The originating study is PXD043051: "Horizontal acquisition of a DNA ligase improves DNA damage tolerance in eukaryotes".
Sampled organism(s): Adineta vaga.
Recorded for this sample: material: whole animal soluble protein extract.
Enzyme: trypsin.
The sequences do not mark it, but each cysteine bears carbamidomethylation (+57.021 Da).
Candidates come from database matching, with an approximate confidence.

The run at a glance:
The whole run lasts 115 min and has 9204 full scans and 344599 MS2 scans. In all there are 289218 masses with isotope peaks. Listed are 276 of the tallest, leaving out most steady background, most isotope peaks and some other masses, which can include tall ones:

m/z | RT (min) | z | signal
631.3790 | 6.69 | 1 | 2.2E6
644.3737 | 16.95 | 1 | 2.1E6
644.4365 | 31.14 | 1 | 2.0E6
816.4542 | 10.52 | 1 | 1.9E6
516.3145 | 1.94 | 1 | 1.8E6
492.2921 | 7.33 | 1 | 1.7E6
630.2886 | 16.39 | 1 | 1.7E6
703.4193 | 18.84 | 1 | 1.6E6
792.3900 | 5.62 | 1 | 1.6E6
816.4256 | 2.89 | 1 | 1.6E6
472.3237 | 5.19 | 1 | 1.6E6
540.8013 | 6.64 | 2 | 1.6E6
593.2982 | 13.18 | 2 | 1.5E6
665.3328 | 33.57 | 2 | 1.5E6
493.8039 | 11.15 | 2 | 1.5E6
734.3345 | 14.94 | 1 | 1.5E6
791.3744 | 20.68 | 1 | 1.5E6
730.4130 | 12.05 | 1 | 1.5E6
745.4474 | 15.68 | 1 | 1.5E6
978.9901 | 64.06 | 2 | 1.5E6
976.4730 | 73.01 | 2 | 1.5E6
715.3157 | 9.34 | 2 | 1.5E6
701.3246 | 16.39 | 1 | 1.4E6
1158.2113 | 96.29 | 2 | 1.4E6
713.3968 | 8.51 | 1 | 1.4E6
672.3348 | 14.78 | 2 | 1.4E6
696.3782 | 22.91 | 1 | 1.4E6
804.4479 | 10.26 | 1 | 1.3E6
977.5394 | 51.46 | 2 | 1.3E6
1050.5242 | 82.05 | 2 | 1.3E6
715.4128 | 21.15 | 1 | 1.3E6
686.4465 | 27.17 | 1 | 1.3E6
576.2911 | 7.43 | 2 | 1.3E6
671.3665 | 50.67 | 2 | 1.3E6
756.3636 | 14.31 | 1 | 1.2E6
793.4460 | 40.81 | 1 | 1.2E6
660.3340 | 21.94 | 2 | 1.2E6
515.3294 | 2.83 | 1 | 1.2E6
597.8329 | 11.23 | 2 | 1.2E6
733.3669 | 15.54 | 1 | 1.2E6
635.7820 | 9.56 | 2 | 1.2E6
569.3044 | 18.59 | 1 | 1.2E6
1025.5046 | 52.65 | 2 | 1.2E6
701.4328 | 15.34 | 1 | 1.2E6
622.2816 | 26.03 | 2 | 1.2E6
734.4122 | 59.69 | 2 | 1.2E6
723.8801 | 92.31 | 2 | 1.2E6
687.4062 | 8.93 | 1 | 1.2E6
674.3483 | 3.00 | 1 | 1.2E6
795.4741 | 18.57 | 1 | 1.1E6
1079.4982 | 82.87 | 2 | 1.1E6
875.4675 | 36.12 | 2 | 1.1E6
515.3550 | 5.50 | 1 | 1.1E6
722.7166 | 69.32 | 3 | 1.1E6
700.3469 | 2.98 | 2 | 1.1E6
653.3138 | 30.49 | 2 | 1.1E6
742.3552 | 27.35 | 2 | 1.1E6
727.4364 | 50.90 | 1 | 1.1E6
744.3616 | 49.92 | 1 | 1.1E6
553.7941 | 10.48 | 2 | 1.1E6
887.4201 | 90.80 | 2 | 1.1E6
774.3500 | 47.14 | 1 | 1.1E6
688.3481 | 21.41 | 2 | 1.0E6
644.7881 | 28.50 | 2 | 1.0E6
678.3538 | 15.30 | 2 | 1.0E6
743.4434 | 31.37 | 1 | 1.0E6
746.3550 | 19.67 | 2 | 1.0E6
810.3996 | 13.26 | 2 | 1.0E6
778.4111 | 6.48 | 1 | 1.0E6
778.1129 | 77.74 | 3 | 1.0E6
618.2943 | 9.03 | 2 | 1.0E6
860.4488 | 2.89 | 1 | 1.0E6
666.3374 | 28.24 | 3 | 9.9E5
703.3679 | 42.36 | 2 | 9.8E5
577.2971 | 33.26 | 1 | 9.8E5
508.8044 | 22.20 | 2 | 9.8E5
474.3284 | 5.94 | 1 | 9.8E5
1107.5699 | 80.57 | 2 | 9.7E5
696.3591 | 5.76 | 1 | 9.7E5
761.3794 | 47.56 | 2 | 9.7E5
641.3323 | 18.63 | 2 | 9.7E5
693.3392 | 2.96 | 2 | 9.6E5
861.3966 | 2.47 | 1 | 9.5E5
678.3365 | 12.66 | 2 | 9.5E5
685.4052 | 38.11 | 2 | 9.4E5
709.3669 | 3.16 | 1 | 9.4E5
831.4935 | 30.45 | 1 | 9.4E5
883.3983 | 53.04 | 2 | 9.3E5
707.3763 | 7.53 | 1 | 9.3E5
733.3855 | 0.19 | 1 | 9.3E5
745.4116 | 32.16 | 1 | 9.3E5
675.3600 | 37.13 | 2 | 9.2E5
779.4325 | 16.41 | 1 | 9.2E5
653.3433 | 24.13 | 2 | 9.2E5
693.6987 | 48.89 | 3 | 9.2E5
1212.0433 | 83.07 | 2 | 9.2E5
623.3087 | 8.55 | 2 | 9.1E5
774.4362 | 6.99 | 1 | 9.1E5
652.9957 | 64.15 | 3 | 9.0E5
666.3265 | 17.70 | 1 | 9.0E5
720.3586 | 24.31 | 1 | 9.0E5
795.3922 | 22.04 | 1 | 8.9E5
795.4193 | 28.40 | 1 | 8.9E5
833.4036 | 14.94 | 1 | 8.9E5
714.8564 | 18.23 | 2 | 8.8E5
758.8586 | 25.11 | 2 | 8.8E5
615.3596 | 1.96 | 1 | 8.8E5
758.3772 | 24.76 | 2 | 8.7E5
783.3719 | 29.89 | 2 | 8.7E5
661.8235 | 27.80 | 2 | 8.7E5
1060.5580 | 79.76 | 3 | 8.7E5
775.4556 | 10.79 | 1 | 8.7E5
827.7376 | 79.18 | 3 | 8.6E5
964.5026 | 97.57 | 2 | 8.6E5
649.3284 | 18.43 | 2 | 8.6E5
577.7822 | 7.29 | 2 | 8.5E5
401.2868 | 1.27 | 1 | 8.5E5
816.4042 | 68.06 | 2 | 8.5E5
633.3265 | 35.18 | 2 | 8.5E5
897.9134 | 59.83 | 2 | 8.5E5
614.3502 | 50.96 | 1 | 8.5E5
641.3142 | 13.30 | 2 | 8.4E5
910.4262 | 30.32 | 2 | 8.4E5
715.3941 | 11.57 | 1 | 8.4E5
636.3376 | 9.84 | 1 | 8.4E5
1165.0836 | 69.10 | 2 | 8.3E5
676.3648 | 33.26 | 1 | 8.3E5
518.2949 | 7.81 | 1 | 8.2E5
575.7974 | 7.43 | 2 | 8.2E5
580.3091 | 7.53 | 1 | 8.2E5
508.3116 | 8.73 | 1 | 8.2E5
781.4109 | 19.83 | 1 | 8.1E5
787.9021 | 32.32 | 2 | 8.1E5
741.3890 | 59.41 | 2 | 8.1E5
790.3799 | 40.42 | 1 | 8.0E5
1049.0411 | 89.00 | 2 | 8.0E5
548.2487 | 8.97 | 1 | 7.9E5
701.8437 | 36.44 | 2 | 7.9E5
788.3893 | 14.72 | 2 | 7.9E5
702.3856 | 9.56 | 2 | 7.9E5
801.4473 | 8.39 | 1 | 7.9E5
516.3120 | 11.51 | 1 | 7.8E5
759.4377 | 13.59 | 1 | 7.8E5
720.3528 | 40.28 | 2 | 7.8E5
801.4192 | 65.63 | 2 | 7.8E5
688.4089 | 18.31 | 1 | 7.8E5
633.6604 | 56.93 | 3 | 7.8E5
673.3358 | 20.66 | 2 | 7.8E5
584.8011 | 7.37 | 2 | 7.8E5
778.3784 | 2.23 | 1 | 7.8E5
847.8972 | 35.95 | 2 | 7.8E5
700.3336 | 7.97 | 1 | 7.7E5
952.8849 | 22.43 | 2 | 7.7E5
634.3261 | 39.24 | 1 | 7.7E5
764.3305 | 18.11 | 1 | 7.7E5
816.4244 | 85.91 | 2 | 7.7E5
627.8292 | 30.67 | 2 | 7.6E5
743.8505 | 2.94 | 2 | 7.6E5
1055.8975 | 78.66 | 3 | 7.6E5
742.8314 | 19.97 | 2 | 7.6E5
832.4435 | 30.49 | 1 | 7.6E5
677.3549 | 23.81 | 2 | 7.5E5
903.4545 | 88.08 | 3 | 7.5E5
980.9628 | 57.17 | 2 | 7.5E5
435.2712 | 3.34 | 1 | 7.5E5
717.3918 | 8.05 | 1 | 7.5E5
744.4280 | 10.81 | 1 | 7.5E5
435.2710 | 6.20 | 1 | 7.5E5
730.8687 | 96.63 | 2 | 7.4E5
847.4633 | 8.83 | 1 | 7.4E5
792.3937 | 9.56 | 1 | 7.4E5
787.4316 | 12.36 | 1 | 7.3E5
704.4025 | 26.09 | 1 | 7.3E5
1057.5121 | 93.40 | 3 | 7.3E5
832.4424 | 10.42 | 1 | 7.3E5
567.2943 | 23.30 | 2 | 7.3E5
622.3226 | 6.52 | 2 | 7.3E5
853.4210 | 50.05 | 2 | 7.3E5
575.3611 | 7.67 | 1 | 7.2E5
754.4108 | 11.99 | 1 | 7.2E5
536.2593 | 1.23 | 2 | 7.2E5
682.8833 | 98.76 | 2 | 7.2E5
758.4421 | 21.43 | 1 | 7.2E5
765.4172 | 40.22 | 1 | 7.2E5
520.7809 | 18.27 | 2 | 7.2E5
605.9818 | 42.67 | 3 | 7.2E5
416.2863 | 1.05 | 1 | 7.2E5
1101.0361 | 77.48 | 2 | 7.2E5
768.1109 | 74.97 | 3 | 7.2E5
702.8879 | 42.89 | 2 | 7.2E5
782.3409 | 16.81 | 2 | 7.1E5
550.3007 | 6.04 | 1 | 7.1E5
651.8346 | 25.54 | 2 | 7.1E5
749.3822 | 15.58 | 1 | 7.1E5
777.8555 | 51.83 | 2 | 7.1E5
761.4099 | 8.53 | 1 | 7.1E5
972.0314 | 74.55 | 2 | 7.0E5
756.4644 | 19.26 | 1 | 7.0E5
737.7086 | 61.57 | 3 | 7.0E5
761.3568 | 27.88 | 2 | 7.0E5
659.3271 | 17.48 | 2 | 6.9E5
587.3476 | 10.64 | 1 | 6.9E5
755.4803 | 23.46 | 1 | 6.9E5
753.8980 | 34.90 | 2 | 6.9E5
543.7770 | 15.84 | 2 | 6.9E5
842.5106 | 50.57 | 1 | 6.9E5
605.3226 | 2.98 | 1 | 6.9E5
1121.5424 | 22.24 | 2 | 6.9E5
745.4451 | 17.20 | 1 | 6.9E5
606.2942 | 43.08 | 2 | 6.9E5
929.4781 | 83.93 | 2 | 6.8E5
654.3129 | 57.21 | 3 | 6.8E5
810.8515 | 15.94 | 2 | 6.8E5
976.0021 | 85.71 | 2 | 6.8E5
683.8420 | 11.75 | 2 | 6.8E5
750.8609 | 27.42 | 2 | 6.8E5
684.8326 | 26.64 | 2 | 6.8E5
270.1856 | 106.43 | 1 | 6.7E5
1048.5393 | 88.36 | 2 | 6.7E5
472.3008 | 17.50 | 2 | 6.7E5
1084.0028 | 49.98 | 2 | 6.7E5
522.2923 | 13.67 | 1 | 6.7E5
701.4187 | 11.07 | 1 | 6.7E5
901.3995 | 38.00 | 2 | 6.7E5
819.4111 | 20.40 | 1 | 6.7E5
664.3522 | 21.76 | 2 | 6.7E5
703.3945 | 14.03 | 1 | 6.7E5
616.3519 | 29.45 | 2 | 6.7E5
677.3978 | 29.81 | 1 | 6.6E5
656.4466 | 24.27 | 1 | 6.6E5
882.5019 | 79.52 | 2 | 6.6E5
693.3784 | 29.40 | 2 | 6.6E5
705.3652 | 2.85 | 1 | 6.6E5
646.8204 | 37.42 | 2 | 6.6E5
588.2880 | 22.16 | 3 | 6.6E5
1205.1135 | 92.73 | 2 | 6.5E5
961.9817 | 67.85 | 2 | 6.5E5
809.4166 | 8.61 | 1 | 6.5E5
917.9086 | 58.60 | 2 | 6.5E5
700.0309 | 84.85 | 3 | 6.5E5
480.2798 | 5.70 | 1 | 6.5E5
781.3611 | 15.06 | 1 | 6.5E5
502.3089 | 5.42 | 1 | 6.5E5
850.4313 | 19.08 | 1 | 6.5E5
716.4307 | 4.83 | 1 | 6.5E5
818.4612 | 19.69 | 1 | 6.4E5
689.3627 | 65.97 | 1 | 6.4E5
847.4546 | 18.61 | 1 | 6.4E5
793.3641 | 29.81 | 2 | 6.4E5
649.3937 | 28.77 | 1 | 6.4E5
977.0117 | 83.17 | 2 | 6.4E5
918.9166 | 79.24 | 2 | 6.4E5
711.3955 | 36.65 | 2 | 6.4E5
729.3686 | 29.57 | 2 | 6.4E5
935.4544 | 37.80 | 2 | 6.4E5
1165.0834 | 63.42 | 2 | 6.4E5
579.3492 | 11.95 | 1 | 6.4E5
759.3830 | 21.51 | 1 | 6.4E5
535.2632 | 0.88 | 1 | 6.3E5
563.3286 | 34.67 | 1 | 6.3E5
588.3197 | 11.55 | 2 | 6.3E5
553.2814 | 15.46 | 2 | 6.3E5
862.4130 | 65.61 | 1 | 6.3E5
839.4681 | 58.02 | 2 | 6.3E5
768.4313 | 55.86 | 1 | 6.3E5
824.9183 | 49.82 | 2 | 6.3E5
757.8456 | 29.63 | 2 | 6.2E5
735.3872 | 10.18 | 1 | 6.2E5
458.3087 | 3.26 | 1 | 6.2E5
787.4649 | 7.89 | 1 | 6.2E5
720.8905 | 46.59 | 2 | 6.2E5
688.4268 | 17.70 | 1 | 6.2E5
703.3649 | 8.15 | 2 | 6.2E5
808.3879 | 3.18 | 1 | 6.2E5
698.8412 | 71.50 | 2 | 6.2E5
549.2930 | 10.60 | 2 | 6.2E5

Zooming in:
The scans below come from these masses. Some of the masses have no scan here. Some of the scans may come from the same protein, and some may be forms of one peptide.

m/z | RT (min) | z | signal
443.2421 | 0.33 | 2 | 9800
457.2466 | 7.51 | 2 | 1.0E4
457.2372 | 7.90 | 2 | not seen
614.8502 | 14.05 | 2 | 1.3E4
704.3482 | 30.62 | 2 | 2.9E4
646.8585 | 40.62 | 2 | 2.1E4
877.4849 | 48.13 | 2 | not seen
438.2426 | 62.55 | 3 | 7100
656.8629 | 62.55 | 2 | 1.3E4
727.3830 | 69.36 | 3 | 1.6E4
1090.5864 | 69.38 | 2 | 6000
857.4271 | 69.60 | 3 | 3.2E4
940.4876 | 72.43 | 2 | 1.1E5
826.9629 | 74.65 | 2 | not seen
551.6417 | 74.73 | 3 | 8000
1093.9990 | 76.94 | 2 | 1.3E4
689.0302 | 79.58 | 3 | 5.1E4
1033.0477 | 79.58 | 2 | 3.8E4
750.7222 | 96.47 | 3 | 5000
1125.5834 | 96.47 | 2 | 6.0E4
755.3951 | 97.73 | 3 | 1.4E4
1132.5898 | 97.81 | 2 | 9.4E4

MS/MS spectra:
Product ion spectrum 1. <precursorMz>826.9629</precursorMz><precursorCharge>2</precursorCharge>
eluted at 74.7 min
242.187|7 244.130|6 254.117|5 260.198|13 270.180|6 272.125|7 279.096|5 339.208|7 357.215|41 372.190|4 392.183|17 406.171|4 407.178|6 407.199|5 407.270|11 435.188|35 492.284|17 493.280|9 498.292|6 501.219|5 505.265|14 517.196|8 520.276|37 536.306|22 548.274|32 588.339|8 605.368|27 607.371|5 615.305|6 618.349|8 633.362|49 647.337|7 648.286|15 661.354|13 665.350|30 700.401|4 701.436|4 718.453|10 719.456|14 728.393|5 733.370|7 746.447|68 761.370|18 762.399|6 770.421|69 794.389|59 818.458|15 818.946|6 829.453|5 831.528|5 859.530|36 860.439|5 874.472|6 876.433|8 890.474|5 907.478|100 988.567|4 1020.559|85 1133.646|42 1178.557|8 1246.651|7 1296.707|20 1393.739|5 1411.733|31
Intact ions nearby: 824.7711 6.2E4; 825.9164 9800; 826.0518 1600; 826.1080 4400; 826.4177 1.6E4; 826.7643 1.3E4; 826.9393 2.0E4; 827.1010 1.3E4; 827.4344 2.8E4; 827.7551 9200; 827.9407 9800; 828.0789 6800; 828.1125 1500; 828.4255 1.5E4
Fragment matches:
ion	m/z
y2+	260.198
y3+	407.270
y4+	536.306
y5+	665.350
y6+	794.389
y7+	907.478
y8+	1020.559
y9+	1133.646
y10+	1296.707
y11+	1411.733
y12++	770.421
b2+	242.187
b3+	357.215
b4+	520.276
b5+	633.362
b6+	746.447
b7+	859.530
b8+	988.567
b10+	1246.651
b11+	1393.739
y5-H2O+	647.337
b3-H2O+	339.208
a4+	492.284
a5+	605.368
a6+	718.453
prec-NH3++	818.458
int(KD)	244.130
int(DY)	279.096
int(DYL)	392.183
int(LEEE)	501.219
int(DYLL)	505.265
Interpretation: IKDYLLLEEEFIK, 0.99

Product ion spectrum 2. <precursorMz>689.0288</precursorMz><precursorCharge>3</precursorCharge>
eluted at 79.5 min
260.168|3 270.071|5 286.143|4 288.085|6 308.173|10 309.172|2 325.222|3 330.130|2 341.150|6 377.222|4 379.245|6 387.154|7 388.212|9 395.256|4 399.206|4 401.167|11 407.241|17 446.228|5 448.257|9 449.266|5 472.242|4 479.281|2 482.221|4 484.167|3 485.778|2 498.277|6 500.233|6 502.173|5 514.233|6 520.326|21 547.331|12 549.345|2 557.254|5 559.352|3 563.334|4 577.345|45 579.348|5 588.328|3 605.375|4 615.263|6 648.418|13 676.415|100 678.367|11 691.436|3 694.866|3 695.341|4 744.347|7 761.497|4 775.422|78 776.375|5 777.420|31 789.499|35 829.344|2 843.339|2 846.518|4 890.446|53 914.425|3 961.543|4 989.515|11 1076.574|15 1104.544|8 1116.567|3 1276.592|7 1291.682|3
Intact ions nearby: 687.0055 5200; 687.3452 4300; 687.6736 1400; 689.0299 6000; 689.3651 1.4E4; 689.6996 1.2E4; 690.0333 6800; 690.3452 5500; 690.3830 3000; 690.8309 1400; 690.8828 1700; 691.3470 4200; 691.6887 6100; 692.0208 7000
Fragment matches:
ion	m/z
y3+	377.222
y4+	448.257
y5+	547.331
y6+	678.367
y7+	775.422
y7++	388.212
y8+	890.446
y9+	989.515
y10+	1104.544
y12+	1276.592
y13++	695.341
b3+	308.173
b4+	407.241
b5+	520.326
b6+	577.345
b7+	676.415
b8+	789.499
b8++	395.256
b9+	846.518
b10+	961.543
b11+	1076.574
b12++	588.328
a4+	379.245
a7+	648.418
int(GDD)	288.085
int(DDV)	330.130
int(GDDV)	387.154
int(PMVA)	399.206
int(LGDD)	401.167
int(PMVAV)	498.277
Interpretation: VHAVIGVLGDDVDPMVAVMK, 0.99

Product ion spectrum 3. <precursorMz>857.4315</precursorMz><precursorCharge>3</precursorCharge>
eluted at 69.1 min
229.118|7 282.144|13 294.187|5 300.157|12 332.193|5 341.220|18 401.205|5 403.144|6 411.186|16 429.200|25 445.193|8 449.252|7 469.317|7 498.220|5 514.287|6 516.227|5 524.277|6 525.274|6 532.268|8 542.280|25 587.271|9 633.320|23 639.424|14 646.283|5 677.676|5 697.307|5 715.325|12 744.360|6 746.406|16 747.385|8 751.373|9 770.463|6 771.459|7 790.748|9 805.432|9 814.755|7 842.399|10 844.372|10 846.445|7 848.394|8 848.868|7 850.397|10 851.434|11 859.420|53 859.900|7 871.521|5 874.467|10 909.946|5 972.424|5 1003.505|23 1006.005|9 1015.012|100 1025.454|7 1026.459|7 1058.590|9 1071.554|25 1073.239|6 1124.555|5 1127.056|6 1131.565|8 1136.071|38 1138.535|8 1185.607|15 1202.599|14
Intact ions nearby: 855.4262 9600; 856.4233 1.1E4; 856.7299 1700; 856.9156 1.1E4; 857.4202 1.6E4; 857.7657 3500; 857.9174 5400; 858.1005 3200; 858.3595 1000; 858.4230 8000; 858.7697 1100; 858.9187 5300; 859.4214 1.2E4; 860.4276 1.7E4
Fragment matches:
ion	m/z
y3+	341.220
y4+	469.317
y6+	639.424
y7+	770.463
y14++	859.420
y15++	909.946
y17++	1015.012
y18++	1071.554
y19++	1136.071
y20++	1185.607
y20+++	790.748
b3+	300.157
b4+	429.200
b5+	542.280
y17-H2O++	1006.005
b3-H2O+	282.144
b4-H2O+	411.186
b5-H2O+	524.277
a4+	401.205
a5+	514.287
prec-H2O+++	851.434
int(VE)	229.118
int(PLTH)	449.252
Interpretation: EAVELPLTHPEYYEEMGIKPPK, 0.90

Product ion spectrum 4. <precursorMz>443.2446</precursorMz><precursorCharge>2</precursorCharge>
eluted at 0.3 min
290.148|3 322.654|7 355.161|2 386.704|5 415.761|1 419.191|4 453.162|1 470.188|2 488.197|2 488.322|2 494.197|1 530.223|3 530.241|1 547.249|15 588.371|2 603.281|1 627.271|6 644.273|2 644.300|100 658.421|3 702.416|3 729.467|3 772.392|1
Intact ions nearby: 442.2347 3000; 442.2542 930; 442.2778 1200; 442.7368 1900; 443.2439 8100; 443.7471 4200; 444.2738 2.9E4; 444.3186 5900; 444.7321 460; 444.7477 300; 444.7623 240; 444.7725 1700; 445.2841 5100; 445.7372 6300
Fragment matches:
ion	m/z
y2+	290.148
y3+	419.191
y4+	547.249
y5+	644.300
y5++	322.654
y6+	772.392
y6++	386.704
y4-NH3+	530.223
y5-NH3+	627.271
int(PQE)	355.161
int(PQED)	470.188
Interpretation: LKPQEDR, 0.95

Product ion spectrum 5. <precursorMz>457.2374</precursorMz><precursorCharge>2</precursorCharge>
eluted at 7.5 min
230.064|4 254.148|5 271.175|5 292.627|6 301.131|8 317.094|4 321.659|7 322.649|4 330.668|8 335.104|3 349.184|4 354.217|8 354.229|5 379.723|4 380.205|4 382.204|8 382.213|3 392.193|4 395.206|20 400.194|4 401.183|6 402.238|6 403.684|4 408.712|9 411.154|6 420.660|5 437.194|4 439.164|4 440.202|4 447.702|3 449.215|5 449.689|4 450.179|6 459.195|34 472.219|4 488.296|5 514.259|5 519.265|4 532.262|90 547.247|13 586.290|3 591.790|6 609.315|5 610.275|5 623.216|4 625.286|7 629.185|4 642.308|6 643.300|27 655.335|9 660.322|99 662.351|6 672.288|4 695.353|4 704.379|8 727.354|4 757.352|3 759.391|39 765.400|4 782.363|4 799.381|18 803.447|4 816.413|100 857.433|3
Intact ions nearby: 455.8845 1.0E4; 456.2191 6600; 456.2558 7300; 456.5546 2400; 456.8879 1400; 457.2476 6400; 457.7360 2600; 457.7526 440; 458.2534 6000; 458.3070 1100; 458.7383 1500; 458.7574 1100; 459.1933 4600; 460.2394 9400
Fragment matches:
ion	m/z
y3+	395.206
y4+	532.262
y5+	660.322
y5++	330.668
y6+	759.391
y6++	380.205
y7+	816.413
y7++	408.712
b3+	254.148
b4+	382.213
b5+	519.265
y5-NH3+	643.300
y7-NH3+	799.381
y7-NH3++	400.194
a4+	354.217
int(HY)	301.131
Interpretation: PGVQHYGR, 0.98

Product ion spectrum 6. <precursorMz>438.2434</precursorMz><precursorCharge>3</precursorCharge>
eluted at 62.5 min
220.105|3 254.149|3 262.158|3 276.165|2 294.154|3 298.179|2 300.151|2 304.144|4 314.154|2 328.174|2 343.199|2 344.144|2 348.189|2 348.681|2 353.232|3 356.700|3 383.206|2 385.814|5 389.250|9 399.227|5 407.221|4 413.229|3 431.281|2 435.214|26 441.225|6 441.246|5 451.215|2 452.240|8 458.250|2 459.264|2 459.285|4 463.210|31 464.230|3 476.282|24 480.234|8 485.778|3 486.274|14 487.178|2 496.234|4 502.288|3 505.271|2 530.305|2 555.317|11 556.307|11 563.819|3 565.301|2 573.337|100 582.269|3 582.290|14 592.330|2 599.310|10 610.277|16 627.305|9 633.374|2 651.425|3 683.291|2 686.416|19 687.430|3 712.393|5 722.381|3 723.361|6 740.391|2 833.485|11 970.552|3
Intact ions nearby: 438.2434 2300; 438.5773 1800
Fragment matches:
ion	m/z
y2+	276.165
y3+	389.250
y4+	476.282
y5+	573.337
y6+	686.416
y7+	833.485
y8+	970.552
y8++	485.778
y10++	563.819
b4+	480.234
b5+	627.305
b5++	314.154
b6+	740.391
y4-NH3+	459.264
y5-H2O+	555.317
y5-NH3+	556.307
b6-H2O+	722.381
a4+	452.240
a5+	599.310
a6+	712.393
int(GVH)	294.154
int(GVHF)	441.225
Interpretation: WGVHFLPSLTR, 0.99

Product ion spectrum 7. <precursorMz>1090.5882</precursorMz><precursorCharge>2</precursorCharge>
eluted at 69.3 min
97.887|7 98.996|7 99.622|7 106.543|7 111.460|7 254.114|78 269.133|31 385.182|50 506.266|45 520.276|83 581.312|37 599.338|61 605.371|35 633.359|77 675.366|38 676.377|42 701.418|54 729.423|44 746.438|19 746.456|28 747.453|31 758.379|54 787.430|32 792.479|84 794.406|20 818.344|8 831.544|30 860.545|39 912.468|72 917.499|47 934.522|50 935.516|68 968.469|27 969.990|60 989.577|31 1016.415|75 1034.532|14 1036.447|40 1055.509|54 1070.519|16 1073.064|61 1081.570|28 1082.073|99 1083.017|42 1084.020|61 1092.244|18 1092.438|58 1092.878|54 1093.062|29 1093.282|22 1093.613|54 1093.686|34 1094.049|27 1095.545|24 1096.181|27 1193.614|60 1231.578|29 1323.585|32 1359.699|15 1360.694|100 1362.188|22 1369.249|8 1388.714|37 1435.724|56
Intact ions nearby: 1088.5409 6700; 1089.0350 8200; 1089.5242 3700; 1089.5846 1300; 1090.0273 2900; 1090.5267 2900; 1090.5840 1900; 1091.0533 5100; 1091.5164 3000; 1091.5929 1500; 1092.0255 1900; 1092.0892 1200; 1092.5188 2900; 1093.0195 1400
Relative to scan 1, the neutral mass is about 527.25 Da heavier. Shared peaks include that scan's b4+, b5+ and b6+. Moved by the same mass: that scan's y2+ to 787.430 (y6+ here), y3+ to 934.522 (y7+ here).
Fragment matches:
ion	m/z
y6+	787.430
y7+	934.522
y14++	912.468
y15++	969.990
b4+	520.276
b5+	633.359
b6+	746.438
y7-NH3+	917.499
b6-NH3+	729.423
prec-H2O++	1081.570
prec-NH3++	1082.073
Interpretation: IKDYLLLEEEFIKNQER, 0.90

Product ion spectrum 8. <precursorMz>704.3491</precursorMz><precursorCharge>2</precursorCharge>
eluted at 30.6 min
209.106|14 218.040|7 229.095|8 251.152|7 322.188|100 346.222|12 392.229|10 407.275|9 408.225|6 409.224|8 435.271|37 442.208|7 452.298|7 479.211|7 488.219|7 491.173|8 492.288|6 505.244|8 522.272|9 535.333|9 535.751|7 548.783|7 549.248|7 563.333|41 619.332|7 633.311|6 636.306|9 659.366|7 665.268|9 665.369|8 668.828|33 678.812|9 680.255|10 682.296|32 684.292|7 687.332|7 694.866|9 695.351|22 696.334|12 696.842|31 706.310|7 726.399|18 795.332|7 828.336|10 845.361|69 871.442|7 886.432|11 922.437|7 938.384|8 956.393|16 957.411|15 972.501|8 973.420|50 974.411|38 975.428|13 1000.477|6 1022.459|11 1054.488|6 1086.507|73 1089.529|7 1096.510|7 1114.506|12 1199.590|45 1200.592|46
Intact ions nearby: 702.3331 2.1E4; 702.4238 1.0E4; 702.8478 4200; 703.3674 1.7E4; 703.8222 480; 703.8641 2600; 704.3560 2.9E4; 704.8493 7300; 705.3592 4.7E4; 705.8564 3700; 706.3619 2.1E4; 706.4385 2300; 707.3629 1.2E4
Fragment matches:
ion	m/z
y3+	408.225
y4+	522.272
y5+	682.296
y6+	845.361
y7+	973.420
y8+	1086.507
y9+	1199.590
y10++	668.828
b2+	209.106
b3+	322.188
b4+	435.271
b5+	563.333
b6+	726.399
b7+	886.432
b8+	1000.477
b9+	1114.506
y4-NH3+	505.244
y5-NH3+	665.268
y6-NH3+	828.336
y7-NH3+	956.393
b9-H2O+	1096.510
b9-NH3++	549.248
a4+	407.275
a5+	535.333
prec-H2O++	695.351
int(NN)	229.095
int(HL)	251.152
y9+ 13C	1200.592
Interpretation: AHLLQYCNNFK, 0.99

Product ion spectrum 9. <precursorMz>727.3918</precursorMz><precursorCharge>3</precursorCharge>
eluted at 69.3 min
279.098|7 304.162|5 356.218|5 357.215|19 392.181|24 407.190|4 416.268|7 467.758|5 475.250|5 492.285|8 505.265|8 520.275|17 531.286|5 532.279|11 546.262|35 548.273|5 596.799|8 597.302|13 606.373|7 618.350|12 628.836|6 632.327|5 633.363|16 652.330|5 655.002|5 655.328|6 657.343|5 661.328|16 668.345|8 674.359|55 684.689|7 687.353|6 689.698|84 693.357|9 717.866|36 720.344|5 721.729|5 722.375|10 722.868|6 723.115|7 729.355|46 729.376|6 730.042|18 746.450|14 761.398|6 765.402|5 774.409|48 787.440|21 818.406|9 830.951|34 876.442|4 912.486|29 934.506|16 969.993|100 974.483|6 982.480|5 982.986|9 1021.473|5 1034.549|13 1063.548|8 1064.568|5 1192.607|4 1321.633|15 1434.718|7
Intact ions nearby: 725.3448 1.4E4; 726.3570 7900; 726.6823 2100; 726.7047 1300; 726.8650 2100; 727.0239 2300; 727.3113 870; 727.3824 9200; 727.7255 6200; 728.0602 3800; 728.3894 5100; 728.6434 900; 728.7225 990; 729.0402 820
Same neutral mass as scan 7, in a different charge state and at about the same time. Recurring here: scan 7's b4+, b5+, b6+, y6+, y7+, y14++ and y15++.
Fragment matches:
ion	m/z
y2+	304.162
y4+	546.262
y5+	674.359
y6+	787.440
y7+	934.506
y7++	467.758
y8+	1063.548
y8++	532.279
y9+	1192.607
y9++	596.799
y10+	1321.633
y10++	661.328
y11+	1434.718
y11++	717.866
y12++	774.409
y13++	830.951
y14++	912.486
y15++	969.993
y16+++	689.698
b3+	357.215
b4+	520.275
b5+	633.363
b6+	746.450
y5-NH3+	657.343
y10-H2O++	652.330
y12-H2O++	765.402
a4+	492.285
prec-NH3+++	721.729
int(DY)	279.098
int(LLE)	356.218
int(DYL)	392.181
int(KDY)	407.190
int(DYLL)	505.265
Interpretation: IKDYLLLEEEFIKNQER, 0.99

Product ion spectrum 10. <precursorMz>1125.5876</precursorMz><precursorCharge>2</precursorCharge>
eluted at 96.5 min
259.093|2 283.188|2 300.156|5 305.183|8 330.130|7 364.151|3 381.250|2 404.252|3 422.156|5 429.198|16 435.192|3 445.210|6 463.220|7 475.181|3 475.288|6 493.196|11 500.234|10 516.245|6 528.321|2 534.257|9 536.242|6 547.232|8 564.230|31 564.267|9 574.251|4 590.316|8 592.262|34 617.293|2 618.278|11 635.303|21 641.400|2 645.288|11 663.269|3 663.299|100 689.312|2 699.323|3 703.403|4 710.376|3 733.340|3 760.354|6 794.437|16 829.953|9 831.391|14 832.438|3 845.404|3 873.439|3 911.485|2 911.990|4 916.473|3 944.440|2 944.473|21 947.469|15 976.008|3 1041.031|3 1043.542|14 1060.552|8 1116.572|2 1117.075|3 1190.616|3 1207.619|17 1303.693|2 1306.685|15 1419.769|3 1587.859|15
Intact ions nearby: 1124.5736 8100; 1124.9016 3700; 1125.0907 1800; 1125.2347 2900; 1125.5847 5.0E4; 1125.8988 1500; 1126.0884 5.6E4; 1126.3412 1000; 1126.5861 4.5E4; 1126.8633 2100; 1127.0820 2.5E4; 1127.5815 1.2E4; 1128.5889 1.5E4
Fragment matches:
ion	m/z
y3+	305.183
y4+	404.252
y5+	475.288
y6+	590.316
y7+	703.403
y8+	832.438
y9+	947.469
y10+	1060.552
y11+	1207.619
y12+	1306.685
y13+	1419.769
y15+	1587.859
y15++	794.437
y16++	829.953
y17++	911.485
y18++	976.008
b3+	300.156
b4+	429.198
b5+	592.262
b6+	663.299
b7+	760.354
b8+	831.391
b9+	944.473
b10+	1043.542
b11+	1190.616
b12+	1303.693
b5-H2O+	574.251
b6-H2O+	645.288
a5+	564.267
a6+	635.303
a9+	916.473
prec-H2O++	1116.572
prec-NH3++	1117.075
int(EE)	259.093
int(AEE)	330.130
int(EYA)	364.151
int(PAIV)	381.250
int(EEY)	422.156
int(AEEY)	493.196
int(PAIVF)	528.321
int(PAIVFI)	641.400
y17++ 13C	911.990
Interpretation: VAEEYAPAIVFIDEIDAVGTK, 0.99

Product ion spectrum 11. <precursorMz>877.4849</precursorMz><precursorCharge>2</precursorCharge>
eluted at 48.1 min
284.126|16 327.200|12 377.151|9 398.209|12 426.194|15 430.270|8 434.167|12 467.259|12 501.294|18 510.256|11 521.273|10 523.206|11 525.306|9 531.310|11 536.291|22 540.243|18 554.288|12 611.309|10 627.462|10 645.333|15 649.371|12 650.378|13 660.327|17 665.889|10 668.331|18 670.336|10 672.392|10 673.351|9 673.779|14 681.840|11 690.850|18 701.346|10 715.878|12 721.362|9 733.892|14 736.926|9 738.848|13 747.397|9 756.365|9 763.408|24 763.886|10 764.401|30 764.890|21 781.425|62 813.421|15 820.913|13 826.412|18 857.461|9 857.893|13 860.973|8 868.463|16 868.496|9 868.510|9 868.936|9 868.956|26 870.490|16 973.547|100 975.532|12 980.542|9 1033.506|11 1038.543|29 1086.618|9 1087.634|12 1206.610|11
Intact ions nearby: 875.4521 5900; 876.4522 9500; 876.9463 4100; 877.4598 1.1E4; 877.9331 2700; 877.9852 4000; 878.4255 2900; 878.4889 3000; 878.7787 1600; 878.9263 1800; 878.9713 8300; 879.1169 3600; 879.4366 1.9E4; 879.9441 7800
Fragment matches:
ion	m/z
y4+	536.291
y5+	649.371
y8+	973.547
y9+	1086.618
b3+	284.126
b5+	426.194
b6+	540.243
b7+	668.331
b8+	781.425
b6-NH3+	523.206
b8-H2O+	763.408
b8-NH3+	764.401
prec-H2O++	868.463
prec-NH3++	868.956
Interpretation: GPEAANKLPQVLPYTR, 0.90

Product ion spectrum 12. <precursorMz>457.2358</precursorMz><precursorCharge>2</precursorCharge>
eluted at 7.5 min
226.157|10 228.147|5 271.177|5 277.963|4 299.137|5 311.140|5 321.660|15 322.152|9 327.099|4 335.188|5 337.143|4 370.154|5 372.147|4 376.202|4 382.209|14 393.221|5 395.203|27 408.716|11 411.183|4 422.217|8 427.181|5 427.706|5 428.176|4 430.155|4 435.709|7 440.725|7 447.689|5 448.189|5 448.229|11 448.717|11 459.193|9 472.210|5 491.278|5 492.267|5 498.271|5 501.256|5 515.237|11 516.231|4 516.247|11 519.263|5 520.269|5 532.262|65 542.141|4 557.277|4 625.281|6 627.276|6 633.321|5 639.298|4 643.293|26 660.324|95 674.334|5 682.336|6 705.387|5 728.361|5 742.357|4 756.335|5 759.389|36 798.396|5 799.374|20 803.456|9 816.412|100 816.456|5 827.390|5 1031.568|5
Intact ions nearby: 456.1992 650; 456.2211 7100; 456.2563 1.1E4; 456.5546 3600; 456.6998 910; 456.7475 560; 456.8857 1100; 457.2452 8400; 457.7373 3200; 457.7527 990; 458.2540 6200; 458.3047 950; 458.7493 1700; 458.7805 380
Same precursor as scan 5 and at about the same time. Recurring here: scan 5's b4+, b5+, y3+, y4+, y5+, y6+, y7+ and y7++.
Fragment matches:
ion	m/z
y3+	395.203
y4+	532.262
y5+	660.324
y6+	759.389
y7+	816.412
y7++	408.716
b4+	382.209
b5+	519.263
b6+	682.336
y4-NH3+	515.237
y5-NH3+	643.293
y5-NH3++	322.152
y6-NH3+	742.357
y7-NH3+	799.374
b5-H2O+	501.256
a3+	226.157
prec-H2O++	448.229
prec-NH3++	448.717
int(GVQH)	422.217
Interpretation: PGVQHYGR, 0.99

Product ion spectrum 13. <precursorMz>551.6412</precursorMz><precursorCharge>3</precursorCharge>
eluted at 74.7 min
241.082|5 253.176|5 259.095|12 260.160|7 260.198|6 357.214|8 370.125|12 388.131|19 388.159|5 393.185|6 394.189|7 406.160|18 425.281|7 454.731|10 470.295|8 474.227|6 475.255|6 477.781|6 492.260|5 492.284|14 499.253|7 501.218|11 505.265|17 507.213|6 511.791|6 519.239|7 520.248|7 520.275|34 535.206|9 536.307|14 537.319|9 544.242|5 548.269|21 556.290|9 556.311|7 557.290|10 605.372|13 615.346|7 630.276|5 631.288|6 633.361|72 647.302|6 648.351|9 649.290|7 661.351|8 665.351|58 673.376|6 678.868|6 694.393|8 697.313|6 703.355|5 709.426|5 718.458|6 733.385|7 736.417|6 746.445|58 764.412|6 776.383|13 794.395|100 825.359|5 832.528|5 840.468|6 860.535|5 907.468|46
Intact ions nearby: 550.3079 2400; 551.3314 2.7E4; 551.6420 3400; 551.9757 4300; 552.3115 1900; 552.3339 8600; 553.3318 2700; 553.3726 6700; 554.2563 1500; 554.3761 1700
The same neutral mass as scan 1, in a different charge state and at about the same time. Shared peaks include that scan's b4+, b5+, b6+, y2+, y4+, y5+, y6+ and y7+.
Fragment matches:
ion	m/z
y2+	260.198
y4+	536.307
y5+	665.351
y6+	794.395
y7+	907.468
b3+	357.214
b4+	520.275
b5+	633.361
b6+	746.445
y6-H2O+	776.383
b5-H2O+	615.346
a4+	492.284
int(EE-H2O)	241.082
int(EE)	259.095
int(EEF)	406.160
int(LEEE)	501.218
int(DYLL)	505.265
int(EEEF)	535.206
Interpretation: IKDYLLLEEEFIK, 0.99

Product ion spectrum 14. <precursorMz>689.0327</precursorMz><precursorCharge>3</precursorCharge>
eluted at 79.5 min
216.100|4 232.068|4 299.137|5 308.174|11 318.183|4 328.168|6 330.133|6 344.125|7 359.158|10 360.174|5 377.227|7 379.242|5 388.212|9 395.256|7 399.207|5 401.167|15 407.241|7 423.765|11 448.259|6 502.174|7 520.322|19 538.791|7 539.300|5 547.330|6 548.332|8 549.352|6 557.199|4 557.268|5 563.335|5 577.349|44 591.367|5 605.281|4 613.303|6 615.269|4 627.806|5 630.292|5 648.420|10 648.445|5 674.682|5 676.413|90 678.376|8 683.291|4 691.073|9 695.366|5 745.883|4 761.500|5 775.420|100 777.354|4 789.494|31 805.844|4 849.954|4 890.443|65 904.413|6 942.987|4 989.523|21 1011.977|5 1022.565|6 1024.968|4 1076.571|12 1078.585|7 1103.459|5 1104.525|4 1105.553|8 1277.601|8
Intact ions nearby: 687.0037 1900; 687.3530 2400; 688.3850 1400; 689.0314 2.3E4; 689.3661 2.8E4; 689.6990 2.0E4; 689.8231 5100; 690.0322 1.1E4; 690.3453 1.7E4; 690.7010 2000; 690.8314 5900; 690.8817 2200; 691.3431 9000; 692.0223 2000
Same precursor as scan 2 and at about the same time. Recurring here: scan 2's y4+, y5+, y6+, y7+, y7++, y8+, y9+ and y10+.
Fragment matches:
ion	m/z
y3+	377.227
y4+	448.259
y5+	547.330
y6+	678.376
y7+	775.420
y7++	388.212
y8+	890.443
y9+	989.523
y10+	1104.525
b3+	308.174
b4+	407.241
b5+	520.322
b6+	577.349
b7+	676.413
b8+	789.494
b8++	395.256
b9++	423.765
b11+	1076.571
b11++	538.791
y12-NH3++	630.292
a6+	549.352
a7+	648.420
a8+	761.500
int(PMV)	328.168
int(DPM)	344.125
int(PMVA)	399.207
int(LGDD)	401.167
Interpretation: VHAVIGVLGDDVDPMVAVMK, 0.99

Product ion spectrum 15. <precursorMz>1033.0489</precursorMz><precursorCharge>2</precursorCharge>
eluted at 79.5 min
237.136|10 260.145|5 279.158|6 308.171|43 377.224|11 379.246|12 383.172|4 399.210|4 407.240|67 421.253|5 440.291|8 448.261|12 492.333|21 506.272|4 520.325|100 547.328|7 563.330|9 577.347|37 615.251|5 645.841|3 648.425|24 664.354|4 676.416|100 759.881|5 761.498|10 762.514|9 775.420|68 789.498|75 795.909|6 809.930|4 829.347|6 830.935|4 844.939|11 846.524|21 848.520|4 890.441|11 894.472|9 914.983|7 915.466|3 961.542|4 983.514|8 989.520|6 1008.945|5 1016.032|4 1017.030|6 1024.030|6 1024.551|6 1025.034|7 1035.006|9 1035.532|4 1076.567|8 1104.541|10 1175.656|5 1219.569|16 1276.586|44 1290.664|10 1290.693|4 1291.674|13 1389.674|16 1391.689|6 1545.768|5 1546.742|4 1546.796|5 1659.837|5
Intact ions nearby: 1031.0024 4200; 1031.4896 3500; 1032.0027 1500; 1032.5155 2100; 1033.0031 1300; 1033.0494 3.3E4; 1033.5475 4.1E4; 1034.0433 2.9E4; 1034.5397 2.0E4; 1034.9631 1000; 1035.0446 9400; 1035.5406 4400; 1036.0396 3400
The same neutral mass as scan 14, in a different charge state and at about the same time. Recurring here: scan 14's b11+, y3+, y4+, y5+, y7+, y8+, y9+ and y10+.
Fragment matches:
ion	m/z
y3+	377.224
y4+	448.261
y5+	547.328
y7+	775.420
y8+	890.441
y9+	989.520
y10+	1104.541
y11+	1219.569
y12+	1276.586
y13+	1389.674
y15+	1545.768
y18++	914.983
y19++	983.514
b2+	237.136
b3+	308.171
b4+	407.240
b5+	520.325
b6+	577.347
b7+	676.416
b8+	789.498
b9+	846.524
b10+	961.542
b11+	1076.567
b12+	1175.656
b13+	1290.664
b13++	645.841
b15++	759.881
b17++	844.939
b18++	894.472
y2-H2O+	260.145
a4+	379.246
a5+	492.333
a7+	648.425
prec-H2O++	1024.030
int(HAVI)	421.253
b13+ 13C	1291.674
Interpretation: VHAVIGVLGDDVDPMVAVMK, 0.99

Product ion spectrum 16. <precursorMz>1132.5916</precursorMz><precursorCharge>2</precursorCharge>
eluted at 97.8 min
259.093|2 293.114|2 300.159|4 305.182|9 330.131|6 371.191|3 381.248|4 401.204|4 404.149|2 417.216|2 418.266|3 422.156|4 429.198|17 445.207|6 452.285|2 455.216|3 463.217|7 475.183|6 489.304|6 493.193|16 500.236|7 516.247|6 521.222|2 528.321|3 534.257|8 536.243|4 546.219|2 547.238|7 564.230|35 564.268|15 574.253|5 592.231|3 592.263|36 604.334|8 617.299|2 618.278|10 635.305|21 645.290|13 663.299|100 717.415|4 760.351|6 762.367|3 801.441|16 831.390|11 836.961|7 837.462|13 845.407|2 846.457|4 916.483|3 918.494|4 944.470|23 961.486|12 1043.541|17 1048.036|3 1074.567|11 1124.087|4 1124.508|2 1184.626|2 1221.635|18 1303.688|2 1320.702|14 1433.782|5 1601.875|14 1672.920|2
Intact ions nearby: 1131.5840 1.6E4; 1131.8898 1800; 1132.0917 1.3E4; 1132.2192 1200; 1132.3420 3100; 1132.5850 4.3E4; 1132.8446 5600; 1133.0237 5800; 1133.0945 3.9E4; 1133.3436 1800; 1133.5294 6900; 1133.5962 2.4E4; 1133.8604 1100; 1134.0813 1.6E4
Fragment matches:
ion	m/z
y3+	305.182
y4+	418.266
y5+	489.304
y6+	604.334
y7+	717.415
y8+	846.457
y9+	961.486
y10+	1074.567
y11+	1221.635
y12+	1320.702
y13+	1433.782
y15+	1601.875
y15++	801.441
y16+	1672.920
y16++	836.961
y17++	918.494
b3+	300.159
b4+	429.198
b5+	592.263
b6+	663.299
b7+	760.351
b8+	831.390
b9+	944.470
b10+	1043.541
b12+	1303.688
b5-H2O+	574.253
b6-H2O+	645.290
a4+	401.204
a5+	564.268
a6+	635.305
a9+	916.483
int(EE)	259.093
int(EY)	293.114
int(AEE)	330.131
int(PAIV)	381.248
int(EEY)	422.156
int(AEEY)	493.193
int(PAIVF)	528.321
y16++ 13C	837.462
Interpretation: VAEEYAPAIVFIDEIDAIGTK, 0.99

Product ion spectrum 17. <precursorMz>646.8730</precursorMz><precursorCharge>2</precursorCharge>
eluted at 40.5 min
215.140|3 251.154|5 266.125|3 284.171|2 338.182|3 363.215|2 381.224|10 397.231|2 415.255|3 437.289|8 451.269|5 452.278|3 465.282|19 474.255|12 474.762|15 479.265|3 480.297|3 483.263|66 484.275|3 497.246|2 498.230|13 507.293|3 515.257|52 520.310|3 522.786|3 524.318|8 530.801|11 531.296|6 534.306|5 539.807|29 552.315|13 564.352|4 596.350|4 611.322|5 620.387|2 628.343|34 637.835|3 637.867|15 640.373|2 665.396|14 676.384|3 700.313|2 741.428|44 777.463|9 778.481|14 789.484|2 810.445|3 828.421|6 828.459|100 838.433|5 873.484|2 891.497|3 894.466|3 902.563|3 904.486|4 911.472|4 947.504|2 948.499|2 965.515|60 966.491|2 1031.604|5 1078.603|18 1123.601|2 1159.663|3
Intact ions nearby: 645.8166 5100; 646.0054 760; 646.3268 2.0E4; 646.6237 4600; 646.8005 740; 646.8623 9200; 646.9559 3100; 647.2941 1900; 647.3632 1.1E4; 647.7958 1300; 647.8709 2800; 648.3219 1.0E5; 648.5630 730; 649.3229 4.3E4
Fragment matches:
ion	m/z
y4+	515.257
y5+	628.343
y6+	741.428
y7+	828.459
y8+	965.515
y8++	483.263
y9+	1078.603
y9++	539.807
y10++	596.350
b2+	215.140
b4+	465.282
b5+	552.315
b6+	665.396
b7+	778.481
y4-H2O+	497.246
y4-NH3+	498.230
y5-NH3+	611.322
y7-H2O+	810.445
y8-H2O+	947.504
y8-NH3+	948.499
y8-H2O++	474.255
y9-H2O++	530.801
y9-NH3++	531.296
b5-H2O+	534.306
a4+	437.289
a5+	524.318
prec-H2O++	637.867
int(IHS)	338.182
int(IIHS)	451.269
Interpretation: TIIHSLLPQDR, 0.99

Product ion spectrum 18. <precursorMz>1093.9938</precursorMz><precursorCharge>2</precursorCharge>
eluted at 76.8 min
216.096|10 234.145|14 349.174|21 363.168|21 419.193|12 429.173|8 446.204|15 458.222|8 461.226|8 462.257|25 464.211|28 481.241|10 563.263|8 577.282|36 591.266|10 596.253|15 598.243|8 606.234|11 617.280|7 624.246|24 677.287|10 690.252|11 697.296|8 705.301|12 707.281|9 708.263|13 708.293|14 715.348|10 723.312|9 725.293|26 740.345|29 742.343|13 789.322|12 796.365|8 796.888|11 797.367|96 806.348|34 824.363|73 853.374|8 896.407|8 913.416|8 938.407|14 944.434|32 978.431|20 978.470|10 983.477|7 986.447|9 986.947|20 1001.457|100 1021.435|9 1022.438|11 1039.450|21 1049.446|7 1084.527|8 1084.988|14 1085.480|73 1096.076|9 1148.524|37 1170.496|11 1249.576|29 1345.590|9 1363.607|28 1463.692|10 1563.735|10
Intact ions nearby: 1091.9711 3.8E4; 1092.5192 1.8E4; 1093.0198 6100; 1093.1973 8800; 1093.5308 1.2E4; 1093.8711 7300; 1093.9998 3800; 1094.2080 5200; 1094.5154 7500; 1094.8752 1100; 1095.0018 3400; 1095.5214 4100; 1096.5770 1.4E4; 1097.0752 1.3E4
Fragment matches:
ion	m/z
y2+	234.145
y3+	349.174
y4+	462.257
y5+	577.282
y6+	740.345
y7+	797.367
y8+	944.434
y9+	1001.457
y10+	1148.524
y11+	1249.576
y12+	1363.607
y14+	1563.735
y17++	986.447
b2+	216.096
b3+	363.168
b4+	464.211
b5+	624.246
b6+	725.293
b7+	824.363
b8+	938.407
b9+	1039.450
y6-NH3+	723.312
y12-H2O+	1345.590
y15-H2O++	853.374
b4-H2O+	446.204
b5-H2O+	606.234
b6-H2O+	707.281
b6-NH3+	708.263
b7-H2O+	806.348
b9-H2O+	1021.435
b9-NH3+	1022.438
a5+	596.253
a6+	697.296
a7+	796.365
prec-H2O++	1084.988
prec-NH3++	1085.480
y17++ 13C	986.947
Interpretation: TNFTCTVNTFGFGYDLDSK, 0.99

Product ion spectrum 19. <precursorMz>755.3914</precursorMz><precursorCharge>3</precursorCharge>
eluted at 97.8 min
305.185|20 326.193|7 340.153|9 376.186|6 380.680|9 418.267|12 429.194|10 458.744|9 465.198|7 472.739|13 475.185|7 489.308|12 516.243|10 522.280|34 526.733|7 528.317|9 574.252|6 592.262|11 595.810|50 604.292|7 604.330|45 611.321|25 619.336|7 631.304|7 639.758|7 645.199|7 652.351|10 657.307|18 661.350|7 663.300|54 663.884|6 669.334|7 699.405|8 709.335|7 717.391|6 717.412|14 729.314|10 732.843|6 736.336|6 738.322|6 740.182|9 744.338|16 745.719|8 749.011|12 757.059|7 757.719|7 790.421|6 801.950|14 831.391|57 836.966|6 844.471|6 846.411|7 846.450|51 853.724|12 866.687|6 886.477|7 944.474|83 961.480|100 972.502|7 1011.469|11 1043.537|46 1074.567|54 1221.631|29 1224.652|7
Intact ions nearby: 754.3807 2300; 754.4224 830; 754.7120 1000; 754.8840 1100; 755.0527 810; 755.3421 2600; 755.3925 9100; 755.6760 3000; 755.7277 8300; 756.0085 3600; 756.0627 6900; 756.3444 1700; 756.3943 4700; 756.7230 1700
Same neutral mass as scan 16, in a different charge state and at about the same time. Recurring here: that scan's y5+, y6+, y7+, y8+, y9+, y10+, y11+ and y16++.
Fragment matches:
ion	m/z
y3+	305.185
y4+	418.267
y5+	489.308
y6+	604.330
y7+	717.412
y8+	846.450
y9+	961.480
y10+	1074.567
y11+	1221.631
y11++	611.321
y13++	717.391
y16++	836.966
b4+	429.194
b5+	592.262
b6+	663.300
b8+	831.391
b9+	944.474
b10+	1043.537
y7-H2O+	699.405
y9-NH3++	472.739
y12-NH3++	652.351
b5-H2O+	574.252
int(FID)	376.186
int(PAIVF)	528.317
Interpretation: VAEEYAPAIVFIDEIDAIGTK, 0.99

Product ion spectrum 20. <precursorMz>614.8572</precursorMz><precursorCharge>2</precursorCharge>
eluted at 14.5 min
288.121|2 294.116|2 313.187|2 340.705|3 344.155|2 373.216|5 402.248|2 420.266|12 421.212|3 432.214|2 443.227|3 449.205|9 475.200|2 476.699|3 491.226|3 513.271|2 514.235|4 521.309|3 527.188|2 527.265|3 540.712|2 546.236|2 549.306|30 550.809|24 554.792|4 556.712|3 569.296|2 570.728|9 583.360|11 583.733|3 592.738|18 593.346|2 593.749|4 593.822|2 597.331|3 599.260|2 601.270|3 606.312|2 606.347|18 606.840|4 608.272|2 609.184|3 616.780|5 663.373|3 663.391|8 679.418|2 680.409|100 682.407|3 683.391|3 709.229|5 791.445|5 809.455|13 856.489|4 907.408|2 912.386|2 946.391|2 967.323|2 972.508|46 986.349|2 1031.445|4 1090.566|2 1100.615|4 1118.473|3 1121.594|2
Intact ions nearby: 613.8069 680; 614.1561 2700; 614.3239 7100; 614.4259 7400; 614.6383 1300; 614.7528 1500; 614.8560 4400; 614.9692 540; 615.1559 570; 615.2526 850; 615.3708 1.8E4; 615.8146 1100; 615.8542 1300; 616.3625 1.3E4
Fragment matches:
ion	m/z
y3+	373.216
y5+	583.360
y6+	680.409
y6++	340.705
y7+	809.455
y8+	972.508
y9+	1100.615
y9++	550.809
b3+	420.266
b4+	549.306
b7+	856.489
y6-NH3+	663.391
y7-H2O+	791.445
b3-H2O+	402.248
a4+	521.309
prec-NH3++	606.347
int(KYE)	421.212
Interpretation: KKYEPPIPTR, 0.99

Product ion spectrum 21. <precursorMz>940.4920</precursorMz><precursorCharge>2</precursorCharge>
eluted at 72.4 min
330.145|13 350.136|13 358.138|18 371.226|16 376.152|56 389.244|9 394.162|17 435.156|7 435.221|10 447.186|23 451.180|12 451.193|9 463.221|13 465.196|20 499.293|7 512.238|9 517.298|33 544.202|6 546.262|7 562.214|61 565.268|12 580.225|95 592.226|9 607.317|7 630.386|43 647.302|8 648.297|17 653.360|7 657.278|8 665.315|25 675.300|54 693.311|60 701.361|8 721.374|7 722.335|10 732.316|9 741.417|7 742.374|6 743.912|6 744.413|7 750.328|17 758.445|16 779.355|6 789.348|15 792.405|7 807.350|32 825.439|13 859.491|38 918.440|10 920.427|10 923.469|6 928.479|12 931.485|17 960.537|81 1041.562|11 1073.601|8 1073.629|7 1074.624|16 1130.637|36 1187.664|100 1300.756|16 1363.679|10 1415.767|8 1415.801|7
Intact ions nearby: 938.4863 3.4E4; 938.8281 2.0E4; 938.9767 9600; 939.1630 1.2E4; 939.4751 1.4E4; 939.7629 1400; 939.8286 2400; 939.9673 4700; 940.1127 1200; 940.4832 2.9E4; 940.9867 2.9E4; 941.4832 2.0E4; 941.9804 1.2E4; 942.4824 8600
Fragment matches:
ion	m/z
y3+	389.244
y4+	517.298
y5+	630.386
y6+	758.445
y7+	859.491
y8+	960.537
y9+	1073.629
y10+	1130.637
y11+	1187.664
y12+	1300.756
y13+	1415.767
y14++	743.912
y15++	825.439
b3+	394.162
b4+	465.196
b5+	580.225
b6+	693.311
b7+	750.328
b8+	807.350
b9+	920.427
b13+	1363.679
y3-H2O+	371.226
y4-H2O+	499.293
y6-NH3+	741.417
b3-H2O+	376.152
b4-H2O+	447.186
b5-H2O+	562.214
b6-H2O+	675.300
b7-H2O+	732.316
b8-H2O+	789.348
a6+	665.315
a7+	722.335
a8+	779.355
prec-H2O++	931.485
int(YAD)	350.136
int(TYAD)	451.180
int(YADI)	463.221
y14++ 13C	744.413
Interpretation: ETYADIGGLTTQIQEIK, 0.99

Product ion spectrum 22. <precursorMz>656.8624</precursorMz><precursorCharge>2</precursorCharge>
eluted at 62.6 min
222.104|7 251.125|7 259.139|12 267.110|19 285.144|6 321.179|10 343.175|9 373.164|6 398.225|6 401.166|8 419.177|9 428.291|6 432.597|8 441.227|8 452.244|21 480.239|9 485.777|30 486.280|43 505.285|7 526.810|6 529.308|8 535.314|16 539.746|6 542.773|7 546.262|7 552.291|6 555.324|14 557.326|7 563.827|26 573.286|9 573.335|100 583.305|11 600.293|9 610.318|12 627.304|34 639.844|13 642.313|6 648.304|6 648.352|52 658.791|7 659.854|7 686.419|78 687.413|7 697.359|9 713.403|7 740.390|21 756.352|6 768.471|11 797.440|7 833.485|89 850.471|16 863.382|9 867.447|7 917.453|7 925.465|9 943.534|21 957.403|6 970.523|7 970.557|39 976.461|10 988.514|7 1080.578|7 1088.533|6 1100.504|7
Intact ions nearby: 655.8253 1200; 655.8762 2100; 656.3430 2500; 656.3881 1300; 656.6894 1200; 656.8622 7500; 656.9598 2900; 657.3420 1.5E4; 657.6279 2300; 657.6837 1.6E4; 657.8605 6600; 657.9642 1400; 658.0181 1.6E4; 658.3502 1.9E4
The same neutral mass as scan 6, at another charge and at about the same time. Shared peaks include scan 6's b5+, b6+, y5+, y6+, y7+, y8+, y8++ and y10++.
Fragment matches:
ion	m/z
y5+	573.335
y6+	686.419
y7+	833.485
y8+	970.557
y8++	485.777
y9++	535.314
y10++	563.827
b3+	343.175
b4+	480.239
b5+	627.304
b6+	740.390
y2-NH3+	259.139
y5-H2O+	555.324
a4+	452.244
prec-NH3++	648.352
int(GVHF)	441.227
Interpretation: WGVHFLPSLTR, 0.99

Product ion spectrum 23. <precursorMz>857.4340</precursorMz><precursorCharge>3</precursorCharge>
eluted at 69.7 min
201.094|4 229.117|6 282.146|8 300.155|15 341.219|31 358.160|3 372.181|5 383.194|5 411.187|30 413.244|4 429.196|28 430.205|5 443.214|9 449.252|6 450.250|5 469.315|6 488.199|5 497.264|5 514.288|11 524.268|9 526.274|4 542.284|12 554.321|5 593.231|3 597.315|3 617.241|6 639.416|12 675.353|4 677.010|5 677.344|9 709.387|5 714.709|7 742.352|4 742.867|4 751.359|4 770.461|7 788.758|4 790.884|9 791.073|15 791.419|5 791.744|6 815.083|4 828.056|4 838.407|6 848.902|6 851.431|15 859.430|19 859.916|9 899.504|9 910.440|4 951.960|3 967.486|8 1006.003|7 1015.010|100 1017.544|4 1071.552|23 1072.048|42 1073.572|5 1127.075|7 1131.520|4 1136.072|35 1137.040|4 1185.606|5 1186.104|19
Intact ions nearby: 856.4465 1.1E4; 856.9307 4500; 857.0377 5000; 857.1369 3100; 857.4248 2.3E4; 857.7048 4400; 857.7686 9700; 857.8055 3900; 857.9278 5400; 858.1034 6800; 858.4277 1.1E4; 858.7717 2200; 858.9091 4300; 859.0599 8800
The same precursor as scan 3. Recurring here: that scan's y3+, y4+, y6+, y7+, y17++, y18++, y19++ and y20++.
Fragment matches:
ion	m/z
y3+	341.219
y4+	469.315
y6+	639.416
y7+	770.461
y8+	899.504
y8++	450.250
y13++	790.884
y17++	1015.010
y18++	1071.552
y19++	1136.072
y20++	1185.606
b3+	300.155
b4+	429.196
b5+	542.284
y17-H2O++	1006.003
y19-H2O++	1127.075
b3-H2O+	282.146
b4-H2O+	411.187
b5-H2O+	524.268
a5+	514.288
prec-H2O+++	851.431
int(VE)	229.117
int(PLTH)	449.252
y18++ 13C	1072.048
Interpretation: EAVELPLTHPEYYEEMGIKPPK, 0.99

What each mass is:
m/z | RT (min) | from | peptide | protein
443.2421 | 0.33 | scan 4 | LKPQEDR | AAA+ ATPase domain-containing protein (A0A813RKB6)
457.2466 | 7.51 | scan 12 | PGVQHYGR | VWFA domain-containing protein (A0A814UL83)
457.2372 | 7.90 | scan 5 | PGVQHYGR | VWFA domain-containing protein (A0A814UL83)
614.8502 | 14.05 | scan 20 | KKYEPPIPTR | AAA+ ATPase domain-containing protein (A0A813RKB6)
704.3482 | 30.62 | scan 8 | AHLLQYCNNFK | VWFA domain-containing protein (A0A814UL83)
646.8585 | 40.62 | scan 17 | TIIHSLLPQDR | VWFA domain-containing protein (A0A814UL83)
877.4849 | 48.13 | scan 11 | GPEAANKLPQVLPYTR | AAA+ ATPase domain-containing protein (A0A813RKB6)
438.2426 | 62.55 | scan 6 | WGVHFLPSLTR | VWFA domain-containing protein (A0A814UL83)
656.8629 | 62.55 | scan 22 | WGVHFLPSLTR | VWFA domain-containing protein (A0A814UL83)
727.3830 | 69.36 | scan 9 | IKDYLLLEEEFIKNQER | AAA+ ATPase domain-containing protein (A0A813RKB6)
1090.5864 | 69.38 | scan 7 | IKDYLLLEEEFIKNQER | AAA+ ATPase domain-containing protein (A0A813RKB6)
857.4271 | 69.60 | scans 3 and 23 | EAVELPLTHPEYYEEMGIKPPK | AAA+ ATPase domain-containing protein (A0A813RKB6)
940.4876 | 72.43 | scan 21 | ETYADIGGLTTQIQEIK | AAA+ ATPase domain-containing protein (A0A813RKB6)
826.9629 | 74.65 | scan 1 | IKDYLLLEEEFIK | AAA+ ATPase domain-containing protein (A0A813RKB6)
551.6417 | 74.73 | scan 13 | IKDYLLLEEEFIK | AAA+ ATPase domain-containing protein (A0A813RKB6)
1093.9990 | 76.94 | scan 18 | TNFTCTVNTFGFGYDLDSK | VWFA domain-containing protein (A0A814UL83)
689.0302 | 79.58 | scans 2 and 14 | VHAVIGVLGDDVDPMVAVMK | AAA+ ATPase domain-containing protein (A0A813RKB6)
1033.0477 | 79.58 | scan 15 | VHAVIGVLGDDVDPMVAVMK | AAA+ ATPase domain-containing protein (A0A813RKB6)
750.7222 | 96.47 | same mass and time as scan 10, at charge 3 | VAEEYAPAIVFIDEIDAVGTK | AAA+ ATPase domain-containing protein (A0A813RKB6)
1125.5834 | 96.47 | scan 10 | VAEEYAPAIVFIDEIDAVGTK | AAA+ ATPase domain-containing protein (A0A813RKB6)
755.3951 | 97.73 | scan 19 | VAEEYAPAIVFIDEIDAIGTK | a variant or close relative of AAA+ ATPase domain-containing protein (A0A813RKB6)
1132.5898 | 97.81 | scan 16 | VAEEYAPAIVFIDEIDAIGTK | a variant or close relative of AAA+ ATPase domain-containing protein (A0A813RKB6)

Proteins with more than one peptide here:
- Scans 1, 2, 3, 4, 7, 9, 10, 11, 13, 14, 15, 16, 19, 20, 21 and 23: 10 peptides of AAA+ ATPase domain-containing protein (EDS130_LOCUS9107, A0A813RKB6, Adineta ricciae) or of its close relatives.
- Scans 5, 6, 8, 12, 17, 18 and 22: 5 peptides of VWFA domain-containing protein (EDS130_LOCUS24032, A0A814UL83, Adineta ricciae). These scans cover residues 389-399, 492-510, 721-742 and 744-751 of its 969 residues.